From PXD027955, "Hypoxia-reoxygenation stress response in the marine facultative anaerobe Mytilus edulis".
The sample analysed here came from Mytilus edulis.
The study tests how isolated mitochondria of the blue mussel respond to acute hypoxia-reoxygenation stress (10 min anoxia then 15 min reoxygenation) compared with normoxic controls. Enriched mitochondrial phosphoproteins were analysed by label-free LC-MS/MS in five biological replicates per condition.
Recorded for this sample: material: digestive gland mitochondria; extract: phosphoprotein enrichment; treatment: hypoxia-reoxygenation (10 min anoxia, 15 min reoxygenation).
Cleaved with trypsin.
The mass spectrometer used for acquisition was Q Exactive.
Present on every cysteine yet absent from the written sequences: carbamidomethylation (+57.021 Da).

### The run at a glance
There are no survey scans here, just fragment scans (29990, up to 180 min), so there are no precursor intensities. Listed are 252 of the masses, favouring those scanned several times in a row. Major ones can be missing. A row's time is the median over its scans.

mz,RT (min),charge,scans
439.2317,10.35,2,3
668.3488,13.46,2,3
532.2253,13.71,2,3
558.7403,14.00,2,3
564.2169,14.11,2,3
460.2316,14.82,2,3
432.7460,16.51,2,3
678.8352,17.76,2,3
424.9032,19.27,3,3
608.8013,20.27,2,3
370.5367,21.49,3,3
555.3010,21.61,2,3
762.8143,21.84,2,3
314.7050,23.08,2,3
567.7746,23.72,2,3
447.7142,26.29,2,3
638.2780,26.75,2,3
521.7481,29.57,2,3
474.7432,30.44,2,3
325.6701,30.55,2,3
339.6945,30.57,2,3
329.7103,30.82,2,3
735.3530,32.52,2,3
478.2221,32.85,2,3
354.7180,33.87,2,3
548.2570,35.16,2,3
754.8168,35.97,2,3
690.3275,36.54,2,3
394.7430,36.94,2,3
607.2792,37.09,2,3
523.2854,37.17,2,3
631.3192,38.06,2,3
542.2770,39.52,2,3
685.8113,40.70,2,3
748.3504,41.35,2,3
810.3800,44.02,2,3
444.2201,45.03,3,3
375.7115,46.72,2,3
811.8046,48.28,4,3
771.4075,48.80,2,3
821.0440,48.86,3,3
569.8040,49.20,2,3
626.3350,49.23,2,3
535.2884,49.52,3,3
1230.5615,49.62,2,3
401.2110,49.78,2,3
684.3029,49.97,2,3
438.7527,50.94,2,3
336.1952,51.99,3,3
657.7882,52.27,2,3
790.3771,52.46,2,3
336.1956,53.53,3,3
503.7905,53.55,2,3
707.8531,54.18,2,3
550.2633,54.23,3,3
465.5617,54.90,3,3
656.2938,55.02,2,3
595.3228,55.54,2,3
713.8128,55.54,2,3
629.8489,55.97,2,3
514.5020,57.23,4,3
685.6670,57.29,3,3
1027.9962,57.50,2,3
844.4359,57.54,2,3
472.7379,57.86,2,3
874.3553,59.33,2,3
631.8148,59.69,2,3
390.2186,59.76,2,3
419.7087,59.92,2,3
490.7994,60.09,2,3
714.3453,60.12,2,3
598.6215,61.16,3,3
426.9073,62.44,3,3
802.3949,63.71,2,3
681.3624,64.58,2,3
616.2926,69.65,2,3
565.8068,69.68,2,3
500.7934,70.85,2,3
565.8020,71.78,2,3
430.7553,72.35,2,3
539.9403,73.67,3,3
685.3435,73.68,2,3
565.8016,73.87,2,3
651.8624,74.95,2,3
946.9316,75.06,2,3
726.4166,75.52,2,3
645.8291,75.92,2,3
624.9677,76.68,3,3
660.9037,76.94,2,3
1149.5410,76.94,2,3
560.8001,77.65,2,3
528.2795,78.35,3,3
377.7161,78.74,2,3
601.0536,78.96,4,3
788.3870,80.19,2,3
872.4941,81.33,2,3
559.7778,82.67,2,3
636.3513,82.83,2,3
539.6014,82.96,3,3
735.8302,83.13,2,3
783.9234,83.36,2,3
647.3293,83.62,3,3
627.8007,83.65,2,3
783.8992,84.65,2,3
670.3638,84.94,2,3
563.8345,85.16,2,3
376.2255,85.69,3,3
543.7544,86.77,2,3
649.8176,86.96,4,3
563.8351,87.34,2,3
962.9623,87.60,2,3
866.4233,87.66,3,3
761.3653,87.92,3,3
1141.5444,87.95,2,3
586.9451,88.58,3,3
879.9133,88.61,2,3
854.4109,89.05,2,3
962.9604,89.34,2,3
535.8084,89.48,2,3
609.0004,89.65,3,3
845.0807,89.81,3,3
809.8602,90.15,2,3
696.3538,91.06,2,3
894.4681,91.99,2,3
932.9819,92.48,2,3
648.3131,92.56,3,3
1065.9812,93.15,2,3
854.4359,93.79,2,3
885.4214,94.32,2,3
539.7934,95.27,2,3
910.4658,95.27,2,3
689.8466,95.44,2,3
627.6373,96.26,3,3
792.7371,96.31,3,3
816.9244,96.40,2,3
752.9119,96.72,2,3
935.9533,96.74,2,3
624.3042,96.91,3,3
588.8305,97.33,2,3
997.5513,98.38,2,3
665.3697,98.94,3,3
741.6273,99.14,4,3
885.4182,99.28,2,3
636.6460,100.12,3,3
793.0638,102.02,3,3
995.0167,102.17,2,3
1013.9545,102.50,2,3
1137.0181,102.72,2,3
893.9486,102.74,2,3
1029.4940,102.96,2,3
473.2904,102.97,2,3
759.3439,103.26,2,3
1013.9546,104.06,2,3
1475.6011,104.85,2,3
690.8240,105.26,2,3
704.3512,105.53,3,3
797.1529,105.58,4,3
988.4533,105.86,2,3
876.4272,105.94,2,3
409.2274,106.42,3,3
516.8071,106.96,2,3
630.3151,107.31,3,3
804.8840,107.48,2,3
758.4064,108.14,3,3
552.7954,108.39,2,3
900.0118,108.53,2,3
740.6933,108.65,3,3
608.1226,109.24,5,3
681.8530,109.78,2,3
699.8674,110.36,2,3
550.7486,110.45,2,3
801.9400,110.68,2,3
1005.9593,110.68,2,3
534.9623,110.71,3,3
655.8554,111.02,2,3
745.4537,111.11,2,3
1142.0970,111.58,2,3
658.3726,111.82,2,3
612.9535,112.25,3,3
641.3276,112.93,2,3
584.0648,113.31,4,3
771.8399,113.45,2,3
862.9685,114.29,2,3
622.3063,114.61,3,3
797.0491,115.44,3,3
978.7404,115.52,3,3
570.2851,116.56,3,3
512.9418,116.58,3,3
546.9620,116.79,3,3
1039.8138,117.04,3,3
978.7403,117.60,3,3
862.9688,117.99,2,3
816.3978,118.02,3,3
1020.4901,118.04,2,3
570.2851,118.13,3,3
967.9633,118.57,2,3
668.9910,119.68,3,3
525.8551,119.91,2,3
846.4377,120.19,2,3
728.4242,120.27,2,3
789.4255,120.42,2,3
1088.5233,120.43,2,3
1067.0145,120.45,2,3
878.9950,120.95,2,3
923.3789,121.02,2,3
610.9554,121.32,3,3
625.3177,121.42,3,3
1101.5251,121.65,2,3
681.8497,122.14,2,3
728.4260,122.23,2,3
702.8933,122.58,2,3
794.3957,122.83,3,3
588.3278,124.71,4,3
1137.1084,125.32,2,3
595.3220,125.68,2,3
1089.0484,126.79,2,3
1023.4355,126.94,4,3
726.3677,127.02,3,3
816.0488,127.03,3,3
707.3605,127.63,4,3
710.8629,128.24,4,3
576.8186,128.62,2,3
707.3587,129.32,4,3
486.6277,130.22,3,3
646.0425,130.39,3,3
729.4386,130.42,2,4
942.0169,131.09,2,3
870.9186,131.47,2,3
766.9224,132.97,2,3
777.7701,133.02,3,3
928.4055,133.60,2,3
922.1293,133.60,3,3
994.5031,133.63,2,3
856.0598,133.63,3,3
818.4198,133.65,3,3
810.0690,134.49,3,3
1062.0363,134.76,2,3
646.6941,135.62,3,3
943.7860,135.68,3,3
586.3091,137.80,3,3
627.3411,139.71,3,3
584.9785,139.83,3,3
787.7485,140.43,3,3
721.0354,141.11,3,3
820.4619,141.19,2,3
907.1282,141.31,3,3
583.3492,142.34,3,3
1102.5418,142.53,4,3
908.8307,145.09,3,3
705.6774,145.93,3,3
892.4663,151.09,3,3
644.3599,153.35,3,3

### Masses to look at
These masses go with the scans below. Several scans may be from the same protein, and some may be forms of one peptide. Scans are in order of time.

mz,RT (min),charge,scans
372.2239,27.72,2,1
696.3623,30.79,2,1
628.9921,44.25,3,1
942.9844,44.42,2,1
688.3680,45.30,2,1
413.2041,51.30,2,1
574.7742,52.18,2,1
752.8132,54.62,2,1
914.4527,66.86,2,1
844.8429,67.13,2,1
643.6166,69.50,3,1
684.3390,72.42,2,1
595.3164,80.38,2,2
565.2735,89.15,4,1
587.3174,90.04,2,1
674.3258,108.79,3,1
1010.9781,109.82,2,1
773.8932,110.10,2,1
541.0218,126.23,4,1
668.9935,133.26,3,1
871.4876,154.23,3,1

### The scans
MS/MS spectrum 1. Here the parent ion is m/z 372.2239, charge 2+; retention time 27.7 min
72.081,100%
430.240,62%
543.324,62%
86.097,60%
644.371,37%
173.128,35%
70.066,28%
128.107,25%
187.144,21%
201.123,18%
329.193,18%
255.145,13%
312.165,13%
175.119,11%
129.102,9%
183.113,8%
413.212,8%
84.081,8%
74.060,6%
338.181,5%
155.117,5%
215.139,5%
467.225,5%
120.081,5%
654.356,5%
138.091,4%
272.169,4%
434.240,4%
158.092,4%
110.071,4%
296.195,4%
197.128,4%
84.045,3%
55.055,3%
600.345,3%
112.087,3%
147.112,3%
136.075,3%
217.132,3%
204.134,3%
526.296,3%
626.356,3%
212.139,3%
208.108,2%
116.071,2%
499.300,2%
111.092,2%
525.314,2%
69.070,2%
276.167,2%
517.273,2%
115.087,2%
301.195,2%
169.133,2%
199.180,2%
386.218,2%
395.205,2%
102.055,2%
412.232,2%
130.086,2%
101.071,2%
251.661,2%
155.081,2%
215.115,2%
Putative peptide: VTITGPR (90%)
Ion assignments:
  70.066 P immonium
  72.081 V immonium
  74.060 T immonium
  86.097 L/I immonium
  112.087 R-NH3 immonium
  155.081 int(GP)
  158.092 y1-NH3
  173.128 a2
  175.119 y1
  183.113 b2-H2O
  187.144 int(TI-CO)
  197.128 int(TI-H2O)
  201.123 b2
  215.139 int(TI)
  255.145 y2-NH3
  272.169 y2
  296.195 b3-H2O
  312.165 y3-NH3
  329.193 y3
  412.232 y4-H2O
  413.212 y4-NH3
  430.240 y4
  525.314 y5-H2O
  526.296 y5-NH3
  543.324 y5
  626.356 y6-H2O
  644.371 y6

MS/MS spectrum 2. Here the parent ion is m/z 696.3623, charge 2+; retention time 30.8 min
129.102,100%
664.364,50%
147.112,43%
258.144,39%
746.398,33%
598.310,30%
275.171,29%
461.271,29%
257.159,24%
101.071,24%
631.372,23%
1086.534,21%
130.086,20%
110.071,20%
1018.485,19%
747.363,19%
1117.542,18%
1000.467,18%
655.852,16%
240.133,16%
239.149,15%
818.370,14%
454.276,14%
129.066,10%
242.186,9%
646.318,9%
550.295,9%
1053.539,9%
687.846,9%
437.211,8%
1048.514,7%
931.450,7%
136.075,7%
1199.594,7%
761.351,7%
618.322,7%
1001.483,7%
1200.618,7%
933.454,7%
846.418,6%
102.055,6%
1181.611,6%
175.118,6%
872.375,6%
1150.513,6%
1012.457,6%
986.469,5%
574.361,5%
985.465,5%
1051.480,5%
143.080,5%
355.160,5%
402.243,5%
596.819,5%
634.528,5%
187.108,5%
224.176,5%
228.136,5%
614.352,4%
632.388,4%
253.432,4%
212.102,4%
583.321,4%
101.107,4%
Putative peptide: KLM(+15.99)QEN(+0.98)GISVQK (99%)
Ion assignments:
  101.071 Q immonium
  101.107 a1
  102.055 E immonium
  129.102 y1-H2O
  130.086 y1-NH3
  147.112 y1
  224.176 b2-H2O
  242.186 b2
  257.159 y2-H2O
  258.144 y2-NH3
  275.171 y2
  461.271 y4
  574.361 y5
  614.352 y6-NH3
  631.372 y6
  646.318 b5
  664.364 p-CH4SO++
  687.846 p-NH3++
  746.398 y7
  761.351 b6
  818.370 b7
  931.450 b8
  986.469 y9-NH3
  1000.467 b9-H2O
  1018.485 b9
  1086.534 y10-CH4SO
  1117.542 b10
  1181.611 b11-CH4SO

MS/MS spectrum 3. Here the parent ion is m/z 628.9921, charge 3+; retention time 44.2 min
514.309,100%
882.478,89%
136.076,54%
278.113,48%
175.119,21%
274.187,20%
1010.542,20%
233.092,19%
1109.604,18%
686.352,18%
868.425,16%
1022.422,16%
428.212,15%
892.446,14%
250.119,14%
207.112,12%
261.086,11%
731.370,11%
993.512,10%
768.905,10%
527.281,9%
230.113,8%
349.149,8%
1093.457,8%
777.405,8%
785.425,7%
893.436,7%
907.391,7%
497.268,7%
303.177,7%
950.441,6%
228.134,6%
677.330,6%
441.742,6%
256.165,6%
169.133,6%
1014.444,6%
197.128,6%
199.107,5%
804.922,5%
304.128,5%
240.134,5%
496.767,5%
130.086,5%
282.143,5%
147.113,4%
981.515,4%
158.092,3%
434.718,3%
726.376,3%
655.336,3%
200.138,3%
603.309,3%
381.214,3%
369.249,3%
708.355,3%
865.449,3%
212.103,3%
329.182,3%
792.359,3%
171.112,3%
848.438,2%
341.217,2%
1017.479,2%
Putative peptide: YNAPTTQVQPVGDPNKR (99%)
Ion assignments:
  136.076 Y immonium
  158.092 y1-NH3
  169.133 int(PV-CO)
  171.112 int(PT-CO)
  175.119 y1
  197.128 int(PV)
  199.107 int(PT)
  200.138 int(QV-CO)
  212.103 int(PN)
  228.134 int(QV)
  230.113 int(TQ)
  250.119 a2
  261.086 b2-NH3
  278.113 b2
  329.182 int(TQV)
  349.149 b3
  428.212 int(PTTQ)
  441.742 y8++
  496.767 y9-H2O++
  514.309 y4
  527.281 int(PTTQV)
  655.336 int(PTTQVQ)
  686.352 y6
  768.905 y14++
  785.425 y7
  865.449 y8-NH3
  882.478 y8
  993.512 y9-NH3
  1010.542 y9
  1109.604 y10

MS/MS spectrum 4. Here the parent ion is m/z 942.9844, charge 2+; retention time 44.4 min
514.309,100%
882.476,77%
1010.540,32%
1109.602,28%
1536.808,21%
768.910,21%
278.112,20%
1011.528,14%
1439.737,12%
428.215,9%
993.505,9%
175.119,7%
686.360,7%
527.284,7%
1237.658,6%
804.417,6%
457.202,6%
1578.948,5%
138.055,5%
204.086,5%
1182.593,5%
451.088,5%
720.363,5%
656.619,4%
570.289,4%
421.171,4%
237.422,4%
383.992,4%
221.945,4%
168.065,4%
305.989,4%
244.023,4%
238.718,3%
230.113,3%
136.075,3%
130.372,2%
The same neutral mass as scan 3, in a different charge state and at about the same time. Recurring here: scan 3's b2, y1, y4, y6, y8, y9, y10 and y14++.
Putative peptide: YNAPTTQVQPVGDPNKR (99%)
Ion assignments:
  136.075 Y immonium
  175.119 y1
  230.113 int(TQ)
  278.112 b2
  428.215 int(PTTQ)
  514.309 y4
  527.284 int(PTTQV)
  686.360 y6
  768.910 y14++
  804.417 y15++
  882.476 y8
  993.505 y9-NH3
  1010.540 y9
  1109.602 y10
  1182.593 b11-NH3
  1237.658 y11
  1439.737 y13
  1536.808 y14

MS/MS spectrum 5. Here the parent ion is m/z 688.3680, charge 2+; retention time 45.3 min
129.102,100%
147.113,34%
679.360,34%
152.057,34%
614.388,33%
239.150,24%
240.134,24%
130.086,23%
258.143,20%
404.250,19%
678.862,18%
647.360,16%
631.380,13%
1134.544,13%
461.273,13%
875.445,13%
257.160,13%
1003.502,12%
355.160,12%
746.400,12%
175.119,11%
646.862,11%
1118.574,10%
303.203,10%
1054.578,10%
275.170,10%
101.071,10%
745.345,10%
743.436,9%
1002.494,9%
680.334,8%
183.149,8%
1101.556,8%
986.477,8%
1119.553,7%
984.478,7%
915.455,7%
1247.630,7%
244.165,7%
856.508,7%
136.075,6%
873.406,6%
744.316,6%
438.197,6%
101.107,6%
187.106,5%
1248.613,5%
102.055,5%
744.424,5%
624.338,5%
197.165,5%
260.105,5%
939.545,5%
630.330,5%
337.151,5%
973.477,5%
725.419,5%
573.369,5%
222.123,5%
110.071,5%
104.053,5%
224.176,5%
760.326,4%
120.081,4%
Relative to scan 2, this peptide measures about 15.99 Da lighter. Shared peaks include scan 2's y1, y2, y4, y6 and y7. Moved by the same mass: that scan's b5 to 630.330, b6 to 745.345, b8 to 915.455, b9 to 1002.494, b10 to 1101.556.
Putative peptide: KLMQEN(+0.98)GISVQK (99%)
Ion assignments:
  101.071 Q immonium
  101.107 a1
  102.055 E immonium
  104.053 M immonium
  129.102 y1-H2O
  130.086 y1-NH3
  147.113 y1
  224.176 b2-H2O
  257.160 y2-H2O
  258.143 y2-NH3
  275.170 y2
  461.273 y4
  630.330 b5
  631.380 y6
  679.360 p-H2O++
  745.345 b6
  746.400 y7
  875.445 y8
  915.455 b8
  984.478 b9-H2O
  986.477 y9-NH3
  1002.494 b9
  1003.502 y9
  1101.556 b10
  1134.544 y10
  1247.630 y11

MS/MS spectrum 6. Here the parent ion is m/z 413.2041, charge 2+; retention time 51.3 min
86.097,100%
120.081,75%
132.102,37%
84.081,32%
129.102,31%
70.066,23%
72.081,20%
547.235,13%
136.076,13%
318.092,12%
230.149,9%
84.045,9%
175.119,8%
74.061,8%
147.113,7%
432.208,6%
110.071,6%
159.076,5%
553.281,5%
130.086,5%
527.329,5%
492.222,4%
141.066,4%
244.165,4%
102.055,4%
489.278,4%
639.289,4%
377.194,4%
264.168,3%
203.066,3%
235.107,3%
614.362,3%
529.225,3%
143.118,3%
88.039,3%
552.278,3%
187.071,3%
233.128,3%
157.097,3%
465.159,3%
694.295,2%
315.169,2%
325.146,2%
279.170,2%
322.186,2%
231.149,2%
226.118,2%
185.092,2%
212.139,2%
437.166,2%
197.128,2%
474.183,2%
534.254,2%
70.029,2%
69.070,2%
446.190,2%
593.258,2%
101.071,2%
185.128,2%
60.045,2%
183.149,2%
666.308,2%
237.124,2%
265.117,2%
Putative peptide: TKSDDFL (90%)
Ion assignments:
  60.045 S immonium
  74.061 a1
  84.081 K-NH3 immonium
  86.097 L/I immonium
  88.039 D immonium
  120.081 F immonium
  132.102 y1
  203.066 int(SD)
  212.139 b2-H2O
  230.149 b2
  265.117 b5-H2O++
  279.170 y2
  318.092 int(SDD)
  432.208 b4
  446.190 int(KSDD)
  465.159 int(SDDF)
  529.225 b5-H2O
  547.235 b5

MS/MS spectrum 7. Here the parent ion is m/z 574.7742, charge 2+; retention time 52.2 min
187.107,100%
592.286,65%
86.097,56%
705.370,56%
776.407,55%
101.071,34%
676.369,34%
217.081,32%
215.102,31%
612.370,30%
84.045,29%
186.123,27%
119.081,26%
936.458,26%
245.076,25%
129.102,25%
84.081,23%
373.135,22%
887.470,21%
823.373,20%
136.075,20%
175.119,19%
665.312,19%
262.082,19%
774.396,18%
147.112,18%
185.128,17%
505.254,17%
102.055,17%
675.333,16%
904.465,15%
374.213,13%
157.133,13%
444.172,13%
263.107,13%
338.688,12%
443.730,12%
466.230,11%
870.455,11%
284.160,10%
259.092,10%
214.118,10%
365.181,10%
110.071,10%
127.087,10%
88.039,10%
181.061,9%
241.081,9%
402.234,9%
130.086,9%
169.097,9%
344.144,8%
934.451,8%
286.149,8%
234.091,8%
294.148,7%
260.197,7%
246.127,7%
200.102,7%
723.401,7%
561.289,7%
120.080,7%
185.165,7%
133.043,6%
Putative peptide: DEQALSMAQR (99%)
Ion assignments:
  84.045 E-H2O immonium
  86.097 L/I immonium
  88.039 a1
  101.071 Q immonium
  102.055 E immonium
  175.119 y1
  217.081 a2
  245.076 b2
  286.149 y2-NH3
  373.135 b3
  374.213 y3
  443.730 y8-H2O++
  444.172 b4
  505.254 y4
  592.286 y5
  705.370 y6
  776.407 y7
  904.465 y8

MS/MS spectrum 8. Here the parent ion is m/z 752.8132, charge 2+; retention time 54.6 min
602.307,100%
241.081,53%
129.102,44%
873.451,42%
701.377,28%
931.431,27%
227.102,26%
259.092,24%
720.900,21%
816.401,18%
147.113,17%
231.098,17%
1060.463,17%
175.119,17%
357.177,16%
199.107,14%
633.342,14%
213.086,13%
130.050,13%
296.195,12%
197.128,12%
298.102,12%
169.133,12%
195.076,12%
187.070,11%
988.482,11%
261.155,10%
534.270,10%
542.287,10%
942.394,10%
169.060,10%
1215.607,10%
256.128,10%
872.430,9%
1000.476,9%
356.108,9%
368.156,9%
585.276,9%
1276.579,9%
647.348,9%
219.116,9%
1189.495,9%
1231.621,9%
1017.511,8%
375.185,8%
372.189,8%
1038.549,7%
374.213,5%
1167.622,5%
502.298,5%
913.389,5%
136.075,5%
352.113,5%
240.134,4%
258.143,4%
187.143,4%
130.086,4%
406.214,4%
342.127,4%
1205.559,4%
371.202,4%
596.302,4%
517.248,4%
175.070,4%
Putative peptide: EGEEEDDVPMAQR (99%)
Ion assignments:
  169.060 b2-H2O
  175.119 y1
  187.070 b2
  298.102 b3-H2O
  374.213 y3
  585.276 y5-NH3
  602.307 y5
  701.377 y6
  816.401 y7
  931.431 y8
  1060.463 y9
  1189.495 y10

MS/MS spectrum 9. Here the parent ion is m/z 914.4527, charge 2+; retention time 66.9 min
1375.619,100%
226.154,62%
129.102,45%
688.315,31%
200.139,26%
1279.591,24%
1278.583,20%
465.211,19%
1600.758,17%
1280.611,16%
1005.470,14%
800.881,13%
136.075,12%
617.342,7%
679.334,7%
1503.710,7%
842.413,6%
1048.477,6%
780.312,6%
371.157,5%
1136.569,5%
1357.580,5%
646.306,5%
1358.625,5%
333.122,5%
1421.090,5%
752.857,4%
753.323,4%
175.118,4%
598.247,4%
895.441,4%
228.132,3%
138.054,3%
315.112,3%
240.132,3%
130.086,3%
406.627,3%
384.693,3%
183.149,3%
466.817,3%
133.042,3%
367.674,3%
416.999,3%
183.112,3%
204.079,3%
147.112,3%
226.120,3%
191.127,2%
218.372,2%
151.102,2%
Putative peptide: NLPKPGTDYYTICGTK (99%)
Ion assignments:
  129.102 y1-H2O
  130.086 y1-NH3
  133.042 C(cam) immonium
  136.075 Y immonium
  147.112 y1
  200.139 a2
  226.154 int(PK)
  228.132 b2
  371.157 int(PGTD)
  465.211 y4
  679.334 y6
  688.315 y12++
  800.881 y14++
  842.413 y7
  1005.470 y8
  1278.583 y11
  1279.591 y11 isotope
  1375.619 y12
  1503.710 y13
  1600.758 y14

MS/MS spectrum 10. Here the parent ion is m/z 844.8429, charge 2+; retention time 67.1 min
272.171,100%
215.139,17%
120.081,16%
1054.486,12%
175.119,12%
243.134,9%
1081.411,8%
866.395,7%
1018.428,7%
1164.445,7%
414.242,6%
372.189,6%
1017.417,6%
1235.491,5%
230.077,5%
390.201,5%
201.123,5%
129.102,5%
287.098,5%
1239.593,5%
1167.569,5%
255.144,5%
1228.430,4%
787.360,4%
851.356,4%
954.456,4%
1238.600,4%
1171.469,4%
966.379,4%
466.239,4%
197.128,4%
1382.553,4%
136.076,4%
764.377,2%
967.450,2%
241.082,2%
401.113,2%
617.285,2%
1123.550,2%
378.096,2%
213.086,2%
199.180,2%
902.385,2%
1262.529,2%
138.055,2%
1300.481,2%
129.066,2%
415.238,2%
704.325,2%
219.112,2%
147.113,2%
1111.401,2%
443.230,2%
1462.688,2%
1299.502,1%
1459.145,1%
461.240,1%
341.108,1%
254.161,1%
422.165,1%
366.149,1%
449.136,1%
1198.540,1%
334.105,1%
Putative peptide: EIFAM(+15.99)DDM(+15.99)SETDPR (99%)
Ion assignments:
  120.081 F immonium
  175.119 y1
  213.086 int(DP)
  215.139 a2
  219.112 int(FA)
  243.134 b2
  254.161 y2-H2O
  255.144 y2-NH3
  272.171 y2
  334.105 int(AM(+15.99)D)
  366.149 int(FAM(+15.99))
  372.189 b3-H2O
  378.096 int(M(+15.99)DD)
  390.201 b3
  443.230 b4-H2O
  449.136 int(AM(+15.99)DD)
  461.240 b4
  617.285 y5
  704.325 y6
  787.360 y7-CH4SO
  851.356 y7
  902.385 y8-CH4SO
  966.379 y8
  1017.417 y9-CH4SO
  1018.428 y9-CH4SO isotope
  1081.411 y9
  1164.445 y10-CH4SO
  1228.430 y10
  1235.491 y11-CH4SO
  1299.502 y11
  1382.553 y12-CH4SO

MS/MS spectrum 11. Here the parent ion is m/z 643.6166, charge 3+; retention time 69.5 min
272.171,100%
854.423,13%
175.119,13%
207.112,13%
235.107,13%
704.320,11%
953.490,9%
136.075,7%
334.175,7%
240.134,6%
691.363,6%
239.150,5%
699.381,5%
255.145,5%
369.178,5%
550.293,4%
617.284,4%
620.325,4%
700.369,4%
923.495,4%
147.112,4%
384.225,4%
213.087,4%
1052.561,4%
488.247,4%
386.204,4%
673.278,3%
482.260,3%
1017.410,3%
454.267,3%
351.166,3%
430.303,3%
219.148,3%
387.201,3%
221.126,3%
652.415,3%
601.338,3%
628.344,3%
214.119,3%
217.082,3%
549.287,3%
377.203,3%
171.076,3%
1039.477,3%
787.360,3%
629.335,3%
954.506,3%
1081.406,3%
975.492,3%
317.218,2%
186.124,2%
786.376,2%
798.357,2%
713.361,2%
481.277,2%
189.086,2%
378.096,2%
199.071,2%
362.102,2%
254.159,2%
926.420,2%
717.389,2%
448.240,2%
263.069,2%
Relative to scan 10, this peptide measures about 240.16 Da heavier. Recurring here: that scan's y1, y2, y5, y6 and y9.
Putative peptide: QKEIFAMDDM(+15.99)SETDPR (90%) or QKEIFAM(+15.99)DDMSETDPR (10%)
Ion assignments (best match):
  175.119 y1
  189.086 int(SE-CO)
  199.071 int(SE-H2O)
  213.087 int(DP)
  217.082 int(SE)
  239.150 b2-H2O
  240.134 b2-NH3
  254.159 y2-H2O
  255.145 y2-NH3
  263.069 int(DM(+15.99))
  272.171 y2
  362.102 int(MDD)
  369.178 b3-NH3
  378.096 int(DDM(+15.99))
  386.204 b3
  387.201 y3
  481.277 b4-H2O
  482.260 b4-NH3
  488.247 y4
  617.284 y5
  628.344 b5-H2O
  629.335 b5-NH3
  699.381 b6-H2O
  700.369 b6-NH3
  704.320 y6
  717.389 b6
  787.360 y7-CH4SO
  1017.410 y9-CH4SO
  1081.406 y9

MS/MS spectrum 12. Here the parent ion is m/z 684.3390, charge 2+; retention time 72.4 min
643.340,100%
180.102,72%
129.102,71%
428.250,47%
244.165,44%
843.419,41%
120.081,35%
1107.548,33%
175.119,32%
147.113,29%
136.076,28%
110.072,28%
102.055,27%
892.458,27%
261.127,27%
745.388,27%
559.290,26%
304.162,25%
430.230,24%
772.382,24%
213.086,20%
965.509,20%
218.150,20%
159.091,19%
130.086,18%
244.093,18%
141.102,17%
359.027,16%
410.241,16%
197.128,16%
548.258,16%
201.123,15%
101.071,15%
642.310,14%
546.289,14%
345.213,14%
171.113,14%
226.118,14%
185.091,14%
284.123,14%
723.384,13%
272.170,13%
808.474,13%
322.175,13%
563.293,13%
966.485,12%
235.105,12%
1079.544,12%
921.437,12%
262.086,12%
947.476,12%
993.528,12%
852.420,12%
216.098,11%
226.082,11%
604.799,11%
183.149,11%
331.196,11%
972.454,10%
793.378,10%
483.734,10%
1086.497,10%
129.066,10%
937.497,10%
Putative peptide: IM(+15.99)NTFSVMPSPK (99%)
Ion assignments:
  120.081 F immonium
  129.102 y1-H2O
  130.086 y1-NH3
  147.113 y1
  197.128 b2-CH4SO
  244.165 y2
  261.127 b2
  331.196 y3
  410.241 y4-H2O
  428.250 y4
  559.290 y5
  745.388 y7
  892.458 y8
  1107.548 y10

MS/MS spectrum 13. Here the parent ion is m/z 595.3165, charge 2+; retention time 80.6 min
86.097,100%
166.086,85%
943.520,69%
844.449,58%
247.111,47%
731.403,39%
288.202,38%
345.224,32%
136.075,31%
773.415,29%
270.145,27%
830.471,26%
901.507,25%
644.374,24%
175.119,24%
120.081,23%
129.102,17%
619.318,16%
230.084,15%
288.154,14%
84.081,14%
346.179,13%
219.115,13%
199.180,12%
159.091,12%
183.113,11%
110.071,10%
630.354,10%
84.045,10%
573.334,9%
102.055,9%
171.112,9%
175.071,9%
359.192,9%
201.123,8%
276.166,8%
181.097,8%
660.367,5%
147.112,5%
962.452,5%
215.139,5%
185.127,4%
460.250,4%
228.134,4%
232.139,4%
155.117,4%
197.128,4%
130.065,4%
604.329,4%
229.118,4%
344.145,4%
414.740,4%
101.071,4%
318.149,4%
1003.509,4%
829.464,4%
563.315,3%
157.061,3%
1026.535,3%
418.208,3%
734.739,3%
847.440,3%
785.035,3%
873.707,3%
Putative peptide: VM(+15.99)VAEALDIGR (99%)
Ion assignments:
  84.045 E-H2O immonium
  86.097 L/I immonium
  102.055 E immonium
  171.112 int(VA)
  175.119 y1
  183.113 b2-CH4SO
  185.127 int(AL)
  201.123 int(LD-CO)
  219.115 a2
  229.118 int(LD)
  232.139 y2
  247.111 b2
  318.149 int(M(+15.99)VA)
  345.224 y3
  346.179 b3
  460.250 y4
  563.315 p-CH4SO++
  573.334 y5
  644.374 y6
  773.415 y7
  844.449 y8
  943.520 y9

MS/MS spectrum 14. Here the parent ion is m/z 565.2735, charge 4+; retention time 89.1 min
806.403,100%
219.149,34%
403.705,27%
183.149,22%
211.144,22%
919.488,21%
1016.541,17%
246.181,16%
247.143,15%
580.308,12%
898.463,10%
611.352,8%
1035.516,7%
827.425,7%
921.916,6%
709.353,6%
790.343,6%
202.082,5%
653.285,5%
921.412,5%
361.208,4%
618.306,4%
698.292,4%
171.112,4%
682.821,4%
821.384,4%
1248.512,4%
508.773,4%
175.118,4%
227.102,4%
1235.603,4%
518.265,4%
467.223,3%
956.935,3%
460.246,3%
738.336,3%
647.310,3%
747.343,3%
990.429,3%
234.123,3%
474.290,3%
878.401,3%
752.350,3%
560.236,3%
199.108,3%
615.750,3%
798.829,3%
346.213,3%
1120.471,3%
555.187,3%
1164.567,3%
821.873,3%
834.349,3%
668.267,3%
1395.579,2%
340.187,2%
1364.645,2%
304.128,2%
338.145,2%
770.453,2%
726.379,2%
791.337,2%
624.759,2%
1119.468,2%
Putative peptide: FVVASNFEEAEHATDHLDVK (99%)
Ion assignments:
  219.149 a2
  246.181 y2
  247.143 b2
  338.145 int(AEH)
  346.213 b3
  361.208 y3
  474.290 y4
  518.265 y9++
  611.352 y5
  618.306 y11++
  682.821 y12++
  709.353 y6-NH3
  726.379 y6
  738.336 y13-H2O++
  747.343 y13++
  827.425 y7
  898.463 y8
  921.412 y16++
  921.916 y16++ isotope
  956.935 y17++
  1035.516 y9
  1164.567 y10
  1235.603 y11
  1364.645 y12
Likely interfering peptide: IPLPELYER, 2+, precursor 565.32. Ions: y1 175.118, b2 211.144, y3 467.223, y4 580.308, y6 806.403, y7 919.488, y8 1016.541

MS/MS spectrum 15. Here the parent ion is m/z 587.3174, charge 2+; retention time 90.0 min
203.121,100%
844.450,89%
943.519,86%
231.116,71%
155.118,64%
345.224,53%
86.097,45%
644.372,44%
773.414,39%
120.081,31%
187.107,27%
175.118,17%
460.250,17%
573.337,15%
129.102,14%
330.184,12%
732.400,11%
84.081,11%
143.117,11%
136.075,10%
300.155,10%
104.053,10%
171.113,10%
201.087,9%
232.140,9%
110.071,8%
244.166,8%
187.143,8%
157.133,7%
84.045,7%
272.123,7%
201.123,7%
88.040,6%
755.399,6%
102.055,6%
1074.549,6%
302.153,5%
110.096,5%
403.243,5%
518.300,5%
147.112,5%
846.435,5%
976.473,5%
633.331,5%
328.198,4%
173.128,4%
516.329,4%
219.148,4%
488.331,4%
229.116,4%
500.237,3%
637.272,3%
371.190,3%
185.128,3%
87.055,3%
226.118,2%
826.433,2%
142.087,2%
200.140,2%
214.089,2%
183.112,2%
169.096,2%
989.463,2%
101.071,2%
Relative to scan 13, the neutral mass is about 16.00 Da lighter. The peaks in common include scan 13's y2, y3, y4, y5, y6, y7, y8 and y9. Shifted by that mass: scan 13's b2 to 231.116, b3 to 330.184.
Putative peptide: VMVAEALDIGR (99%)
Ion assignments:
  84.045 E-H2O immonium
  86.097 L/I immonium
  88.040 D immonium
  102.055 E immonium
  104.053 M immonium
  143.117 int(VA-CO)
  157.133 int(AL-CO)
  171.113 int(VA)
  175.118 y1
  185.128 int(AL)
  201.087 int(AE)
  201.123 int(LD-CO)
  203.121 a2
  229.116 int(LD)
  231.116 b2
  232.140 y2
  272.123 int(AEA)
  300.155 int(VAE)
  302.153 int(MVA)
  328.198 y3-NH3
  330.184 b3
  345.224 y3
  371.190 int(VAEA)
  460.250 y4
  573.337 y5
  644.372 y6
  755.399 y7-H2O
  773.414 y7
  826.433 y8-H2O
  844.450 y8
  943.519 y9
  1074.549 y10

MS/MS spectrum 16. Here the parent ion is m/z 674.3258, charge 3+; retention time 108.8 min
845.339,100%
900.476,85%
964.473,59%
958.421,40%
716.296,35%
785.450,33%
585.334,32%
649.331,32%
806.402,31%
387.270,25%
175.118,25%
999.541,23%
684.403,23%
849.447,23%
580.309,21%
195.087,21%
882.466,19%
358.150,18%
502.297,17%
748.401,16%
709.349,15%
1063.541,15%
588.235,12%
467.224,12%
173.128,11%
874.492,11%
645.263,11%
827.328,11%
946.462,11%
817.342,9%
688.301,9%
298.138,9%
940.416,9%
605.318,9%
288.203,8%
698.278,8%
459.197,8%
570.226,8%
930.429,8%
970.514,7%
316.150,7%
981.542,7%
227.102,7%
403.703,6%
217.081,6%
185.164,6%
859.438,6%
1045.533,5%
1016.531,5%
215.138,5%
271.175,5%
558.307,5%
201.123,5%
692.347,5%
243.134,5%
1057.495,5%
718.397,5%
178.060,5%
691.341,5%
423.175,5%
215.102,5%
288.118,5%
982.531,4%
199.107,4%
Putative peptide: GHYTEGAELVDTVM(+15.99)DVIR (99%)
Ion assignments:
  173.128 int(TV-CO)
  175.118 y1
  195.087 b2
  201.123 int(TV)
  215.102 int(VD)
  215.138 int(EL-CO)
  217.081 int(DT)
  243.134 int(EL)
  271.175 y2-NH3
  288.118 int(TEG)
  288.203 y2
  298.138 int(VDT-H2O)
  316.150 int(VDT)
  358.150 b3
  387.270 y3
  423.175 b8++
  459.197 b4
  502.297 y4
  570.226 b5-H2O
  580.309 y10-NH3++
  585.334 y5-CH4SO
  588.235 b5
  645.263 b6
  649.331 y5
  684.403 y6-CH4SO
  688.301 a7
  716.296 b7
  748.401 y6
  785.450 y7-CH4SO
  817.342 a8
  827.328 b8-H2O
  845.339 b8
  849.447 y7
  900.476 y8-CH4SO
  930.429 a9
  940.416 b9-H2O
  946.462 y8-H2O
  958.421 b9
  964.473 y8
  999.541 y9-CH4SO
  1045.533 y9-H2O
  1057.495 b10
  1063.541 y9

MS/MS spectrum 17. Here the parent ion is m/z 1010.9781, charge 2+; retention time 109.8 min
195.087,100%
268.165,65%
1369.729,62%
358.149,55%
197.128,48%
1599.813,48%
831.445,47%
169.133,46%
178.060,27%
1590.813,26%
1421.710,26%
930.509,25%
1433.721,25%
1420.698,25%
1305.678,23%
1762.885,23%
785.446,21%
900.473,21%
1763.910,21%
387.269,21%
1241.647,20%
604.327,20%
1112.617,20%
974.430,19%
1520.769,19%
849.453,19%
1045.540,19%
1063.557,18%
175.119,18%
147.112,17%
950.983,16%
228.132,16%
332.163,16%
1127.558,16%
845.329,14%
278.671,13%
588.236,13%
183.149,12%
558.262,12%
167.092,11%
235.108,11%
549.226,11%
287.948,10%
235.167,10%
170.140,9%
Same neutral mass as scan 16, in a different charge state. Shared peaks include scan 16's b2, b3, b5, b8, y1, y3, y7 and y9.
Putative peptide: GHYTEGAELVDTVM(+15.99)DVIR (90%)
Ion assignments:
  167.092 a2
  175.119 y1
  195.087 b2
  358.149 b3
  387.269 y3
  588.236 b5
  785.446 y7-CH4SO
  831.445 y7-H2O
  845.329 b8
  849.453 y7
  900.473 y8-CH4SO
  1045.540 y9-H2O
  1063.557 y9
  1305.678 y11
  1369.729 y13-CH4SO
  1433.721 y13
  1599.813 y15-CH4SO
  1762.885 y16-CH4SO

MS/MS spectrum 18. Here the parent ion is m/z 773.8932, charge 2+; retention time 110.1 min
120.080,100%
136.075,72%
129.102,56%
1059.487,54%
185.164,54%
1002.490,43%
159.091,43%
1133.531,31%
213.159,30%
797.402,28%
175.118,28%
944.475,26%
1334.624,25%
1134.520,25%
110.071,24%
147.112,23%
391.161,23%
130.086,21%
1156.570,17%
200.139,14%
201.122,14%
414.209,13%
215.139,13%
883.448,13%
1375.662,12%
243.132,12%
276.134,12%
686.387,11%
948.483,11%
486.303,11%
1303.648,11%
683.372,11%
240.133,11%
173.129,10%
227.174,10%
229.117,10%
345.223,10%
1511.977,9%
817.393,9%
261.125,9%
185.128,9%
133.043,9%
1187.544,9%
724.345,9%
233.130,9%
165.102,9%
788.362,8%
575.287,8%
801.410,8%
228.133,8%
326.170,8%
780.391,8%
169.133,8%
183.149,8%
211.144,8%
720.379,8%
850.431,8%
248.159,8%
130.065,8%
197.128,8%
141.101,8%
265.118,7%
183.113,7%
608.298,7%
Putative peptide: IVFQDFGSYELTK (99%)
Ion assignments:
  120.080 F immonium
  129.102 y1-H2O
  130.086 y1-NH3
  136.075 Y immonium
  147.112 y1
  185.164 a2
  213.159 b2
  248.159 y2
  391.161 int(FQD)
  797.402 y7
  944.475 y8
  1059.487 y9
  1187.544 y10
  1334.624 y11

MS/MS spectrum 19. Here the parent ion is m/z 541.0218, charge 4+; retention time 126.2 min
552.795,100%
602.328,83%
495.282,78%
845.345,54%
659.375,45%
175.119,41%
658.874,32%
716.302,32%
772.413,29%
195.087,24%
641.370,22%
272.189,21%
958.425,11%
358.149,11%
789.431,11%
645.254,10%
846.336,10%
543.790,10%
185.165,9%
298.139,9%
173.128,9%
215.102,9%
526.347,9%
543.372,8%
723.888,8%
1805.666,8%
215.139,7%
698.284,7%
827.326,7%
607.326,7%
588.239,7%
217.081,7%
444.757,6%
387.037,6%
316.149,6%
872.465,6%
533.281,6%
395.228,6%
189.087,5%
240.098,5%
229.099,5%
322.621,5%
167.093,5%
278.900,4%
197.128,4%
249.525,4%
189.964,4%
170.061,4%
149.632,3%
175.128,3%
Relative to scan 16, this peptide measures about 140.10 Da heavier. The peaks in common include scan 16's b2, b3, b5, b6, b7, b8, b9 and y1. Moved by the same mass: scan 16's y5 to 789.431 (y6 here).
Putative peptide: GHYTEGAELVDTVMDVIRR (99%)
Ion assignments:
  167.093 a2
  175.119 y1
  189.087 int(DT-CO)
  195.087 b2
  215.102 int(VD)
  217.081 int(DT)
  272.189 y4++
  298.139 int(VDT-H2O)
  316.149 int(VDT)
  358.149 b3
  395.228 y6++
  444.757 y7++
  495.282 y8++
  526.347 y4-NH3
  543.372 y4
  543.790 y9-H2O++
  552.795 y9++
  588.239 b5
  602.328 y10++
  641.370 y5-NH3
  645.254 b6
  658.874 y11++
  659.375 y11++ isotope
  698.284 b7-H2O
  716.302 b7
  772.413 y6-NH3
  789.431 y6
  827.326 b8-H2O
  845.345 b8
  958.425 b9

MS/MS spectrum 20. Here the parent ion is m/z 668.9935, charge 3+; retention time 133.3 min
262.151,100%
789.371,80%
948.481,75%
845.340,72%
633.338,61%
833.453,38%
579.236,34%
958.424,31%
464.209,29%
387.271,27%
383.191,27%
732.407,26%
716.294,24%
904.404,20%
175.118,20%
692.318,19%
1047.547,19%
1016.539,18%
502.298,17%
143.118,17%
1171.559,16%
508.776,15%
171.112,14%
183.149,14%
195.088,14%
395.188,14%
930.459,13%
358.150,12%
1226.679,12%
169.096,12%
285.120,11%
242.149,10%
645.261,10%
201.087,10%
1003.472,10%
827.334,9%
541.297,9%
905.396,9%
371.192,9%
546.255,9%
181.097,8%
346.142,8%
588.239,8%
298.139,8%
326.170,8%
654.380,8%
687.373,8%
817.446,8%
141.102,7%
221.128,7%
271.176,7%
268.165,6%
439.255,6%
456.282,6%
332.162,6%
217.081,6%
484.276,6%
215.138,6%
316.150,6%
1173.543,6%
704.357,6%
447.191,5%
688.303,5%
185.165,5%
Compared with scan 17, this peptide measures about 15.98 Da lighter. The peaks in common include scan 17's b2, b3, b5, b8, y1 and y3. Shifted by that mass: scan 17's y7 to 833.453.
Putative peptide: GHYTEGAELVDTVMDVIR (99%)
Ion assignments:
  175.118 y1
  195.088 b2
  201.087 int(AE)
  217.081 int(DT)
  271.176 y2-NH3
  298.139 int(VDT-H2O)
  316.150 int(VDT)
  332.162 int(TVM)
  346.142 int(VMD)
  358.150 b3
  371.192 int(GAEL)
  387.271 y3
  447.191 int(DTVM)
  502.298 y4
  588.239 b5
  633.338 y5
  645.261 b6
  688.303 a7
  716.294 b7
  732.407 y6
  827.334 b8-H2O
  833.453 y7
  845.340 b8
  948.481 y8
  958.424 b9
  1047.547 y9

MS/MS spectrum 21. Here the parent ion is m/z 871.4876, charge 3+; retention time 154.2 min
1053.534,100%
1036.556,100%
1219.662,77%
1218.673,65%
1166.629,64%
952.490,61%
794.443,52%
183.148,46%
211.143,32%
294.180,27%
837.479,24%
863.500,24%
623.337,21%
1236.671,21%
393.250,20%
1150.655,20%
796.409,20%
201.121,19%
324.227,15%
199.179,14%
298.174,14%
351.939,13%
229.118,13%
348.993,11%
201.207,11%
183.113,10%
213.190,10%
Putative peptide: DLLTLHTLELSPLITDTITEVFK (99%)
Ion assignments:
  183.148 int(PL-CO)
  201.121 a2
  211.143 int(PL)
  229.118 b2
  294.180 y2
  298.174 int(LSP)
  324.227 int(PLI)
  393.250 y3
  623.337 y5
  794.443 b7
  837.479 y7
  952.490 y8
  1036.556 b9
  1053.534 y9
  1166.629 y10
  1218.673 b11-H2O
  1236.671 b11

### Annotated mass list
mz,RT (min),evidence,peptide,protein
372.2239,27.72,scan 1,VTITGPR,Large ribosomal subunit protein uL6 (A0A8S3T6V3)
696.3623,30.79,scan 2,KLM(+15.99)QEN(+0.98)GISVQK,"Succinate--CoA ligase [GDP-forming] subunit beta, mitochondrial (A0A8S3UPA7)"
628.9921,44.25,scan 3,YNAPTTQVQPVGDPNKR,SPAG9 (A0A8S3RA38)
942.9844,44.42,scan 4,YNAPTTQVQPVGDPNKR,SPAG9 (A0A8S3RA38)
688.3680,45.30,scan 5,KLMQEN(+0.98)GISVQK,"Succinate--CoA ligase [GDP-forming] subunit beta, mitochondrial (A0A8S3UPA7)"
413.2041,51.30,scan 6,TKSDDFL,"Succinate--CoA ligase [GDP-forming] subunit beta, mitochondrial (A0A8S3UPA7)"
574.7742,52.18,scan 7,DEQALSMAQR,"Succinate--CoA ligase [GDP-forming] subunit beta, mitochondrial (A0A8S3UPA7)"
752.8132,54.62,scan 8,EGEEEDDVPMAQR,SPAG9 (A0A8S3RA38)
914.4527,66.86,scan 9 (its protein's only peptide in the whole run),NLPKPGTDYYTICGTK,DUF7802 domain-containing protein (A0A8S3U8Y9) (rests on one peptide)
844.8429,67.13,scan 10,EIFAM(+15.99)DDM(+15.99)SETDPR,"Succinate--CoA ligase [GDP-forming] subunit beta, mitochondrial (A0A8S3UPA7)"
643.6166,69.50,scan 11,QKEIFAMDDM(+15.99)SETDPR (site uncertain),"Succinate--CoA ligase [GDP-forming] subunit beta, mitochondrial (A0A8S3UPA7)"
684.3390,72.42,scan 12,IM(+15.99)NTFSVMPSPK,Tubulin beta chain (A0A8S3SMY1)
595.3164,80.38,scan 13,VM(+15.99)VAEALDIGR,"Succinate--CoA ligase [GDP-forming] subunit beta, mitochondrial (A0A8S3UPA7)"
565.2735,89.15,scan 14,FVVASNFEEAEHATDHLDVK,"Succinate--CoA ligase [GDP-forming] subunit beta, mitochondrial (A0A8S3UPA7)"
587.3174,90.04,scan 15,VMVAEALDIGR,"Succinate--CoA ligase [GDP-forming] subunit beta, mitochondrial (A0A8S3UPA7)"
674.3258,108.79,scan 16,GHYTEGAELVDTVM(+15.99)DVIR,Tubulin beta chain (A0A8S3SMY1)
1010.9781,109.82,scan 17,GHYTEGAELVDTVM(+15.99)DVIR,Tubulin beta chain (A0A8S3SMY1)
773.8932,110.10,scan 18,IVFQDFGSYELTK,Uncharacterized protein (A0A8S3QMZ4)
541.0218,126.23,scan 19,GHYTEGAELVDTVMDVIRR,Tubulin beta chain (A0A8S3SMY1)
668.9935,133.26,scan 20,GHYTEGAELVDTVMDVIR,Tubulin beta chain (A0A8S3SMY1)
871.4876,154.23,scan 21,DLLTLHTLELSPLITDTITEVFK,Exocyst complex component 8 (A0A8S3VSA2)

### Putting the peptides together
- Scans 2, 5, 6, 7, 10, 11, 13, 14 and 15: 7 peptides of Succinate--CoA ligase [GDP-forming] subunit beta, mitochondrial (MEDL_56265, A0A8S3UPA7). These scans cover residues 42-73, 135-145, 196-205, 265-280 and 435-441 of its 441 residues.
- Scans 3, 4 and 8: 2 peptides of SPAG9 (MEDL_18120, A0A8S3RA38). These scans cover residues 14-26 and 107-123 of its 780 residues.
- Scans 12, 16, 17, 19 and 20: 3 peptides of Tubulin beta chain (MEDL_33542, A0A8S3SMY1). These scans cover residues 104-122 and 163-174 of its 447 residues.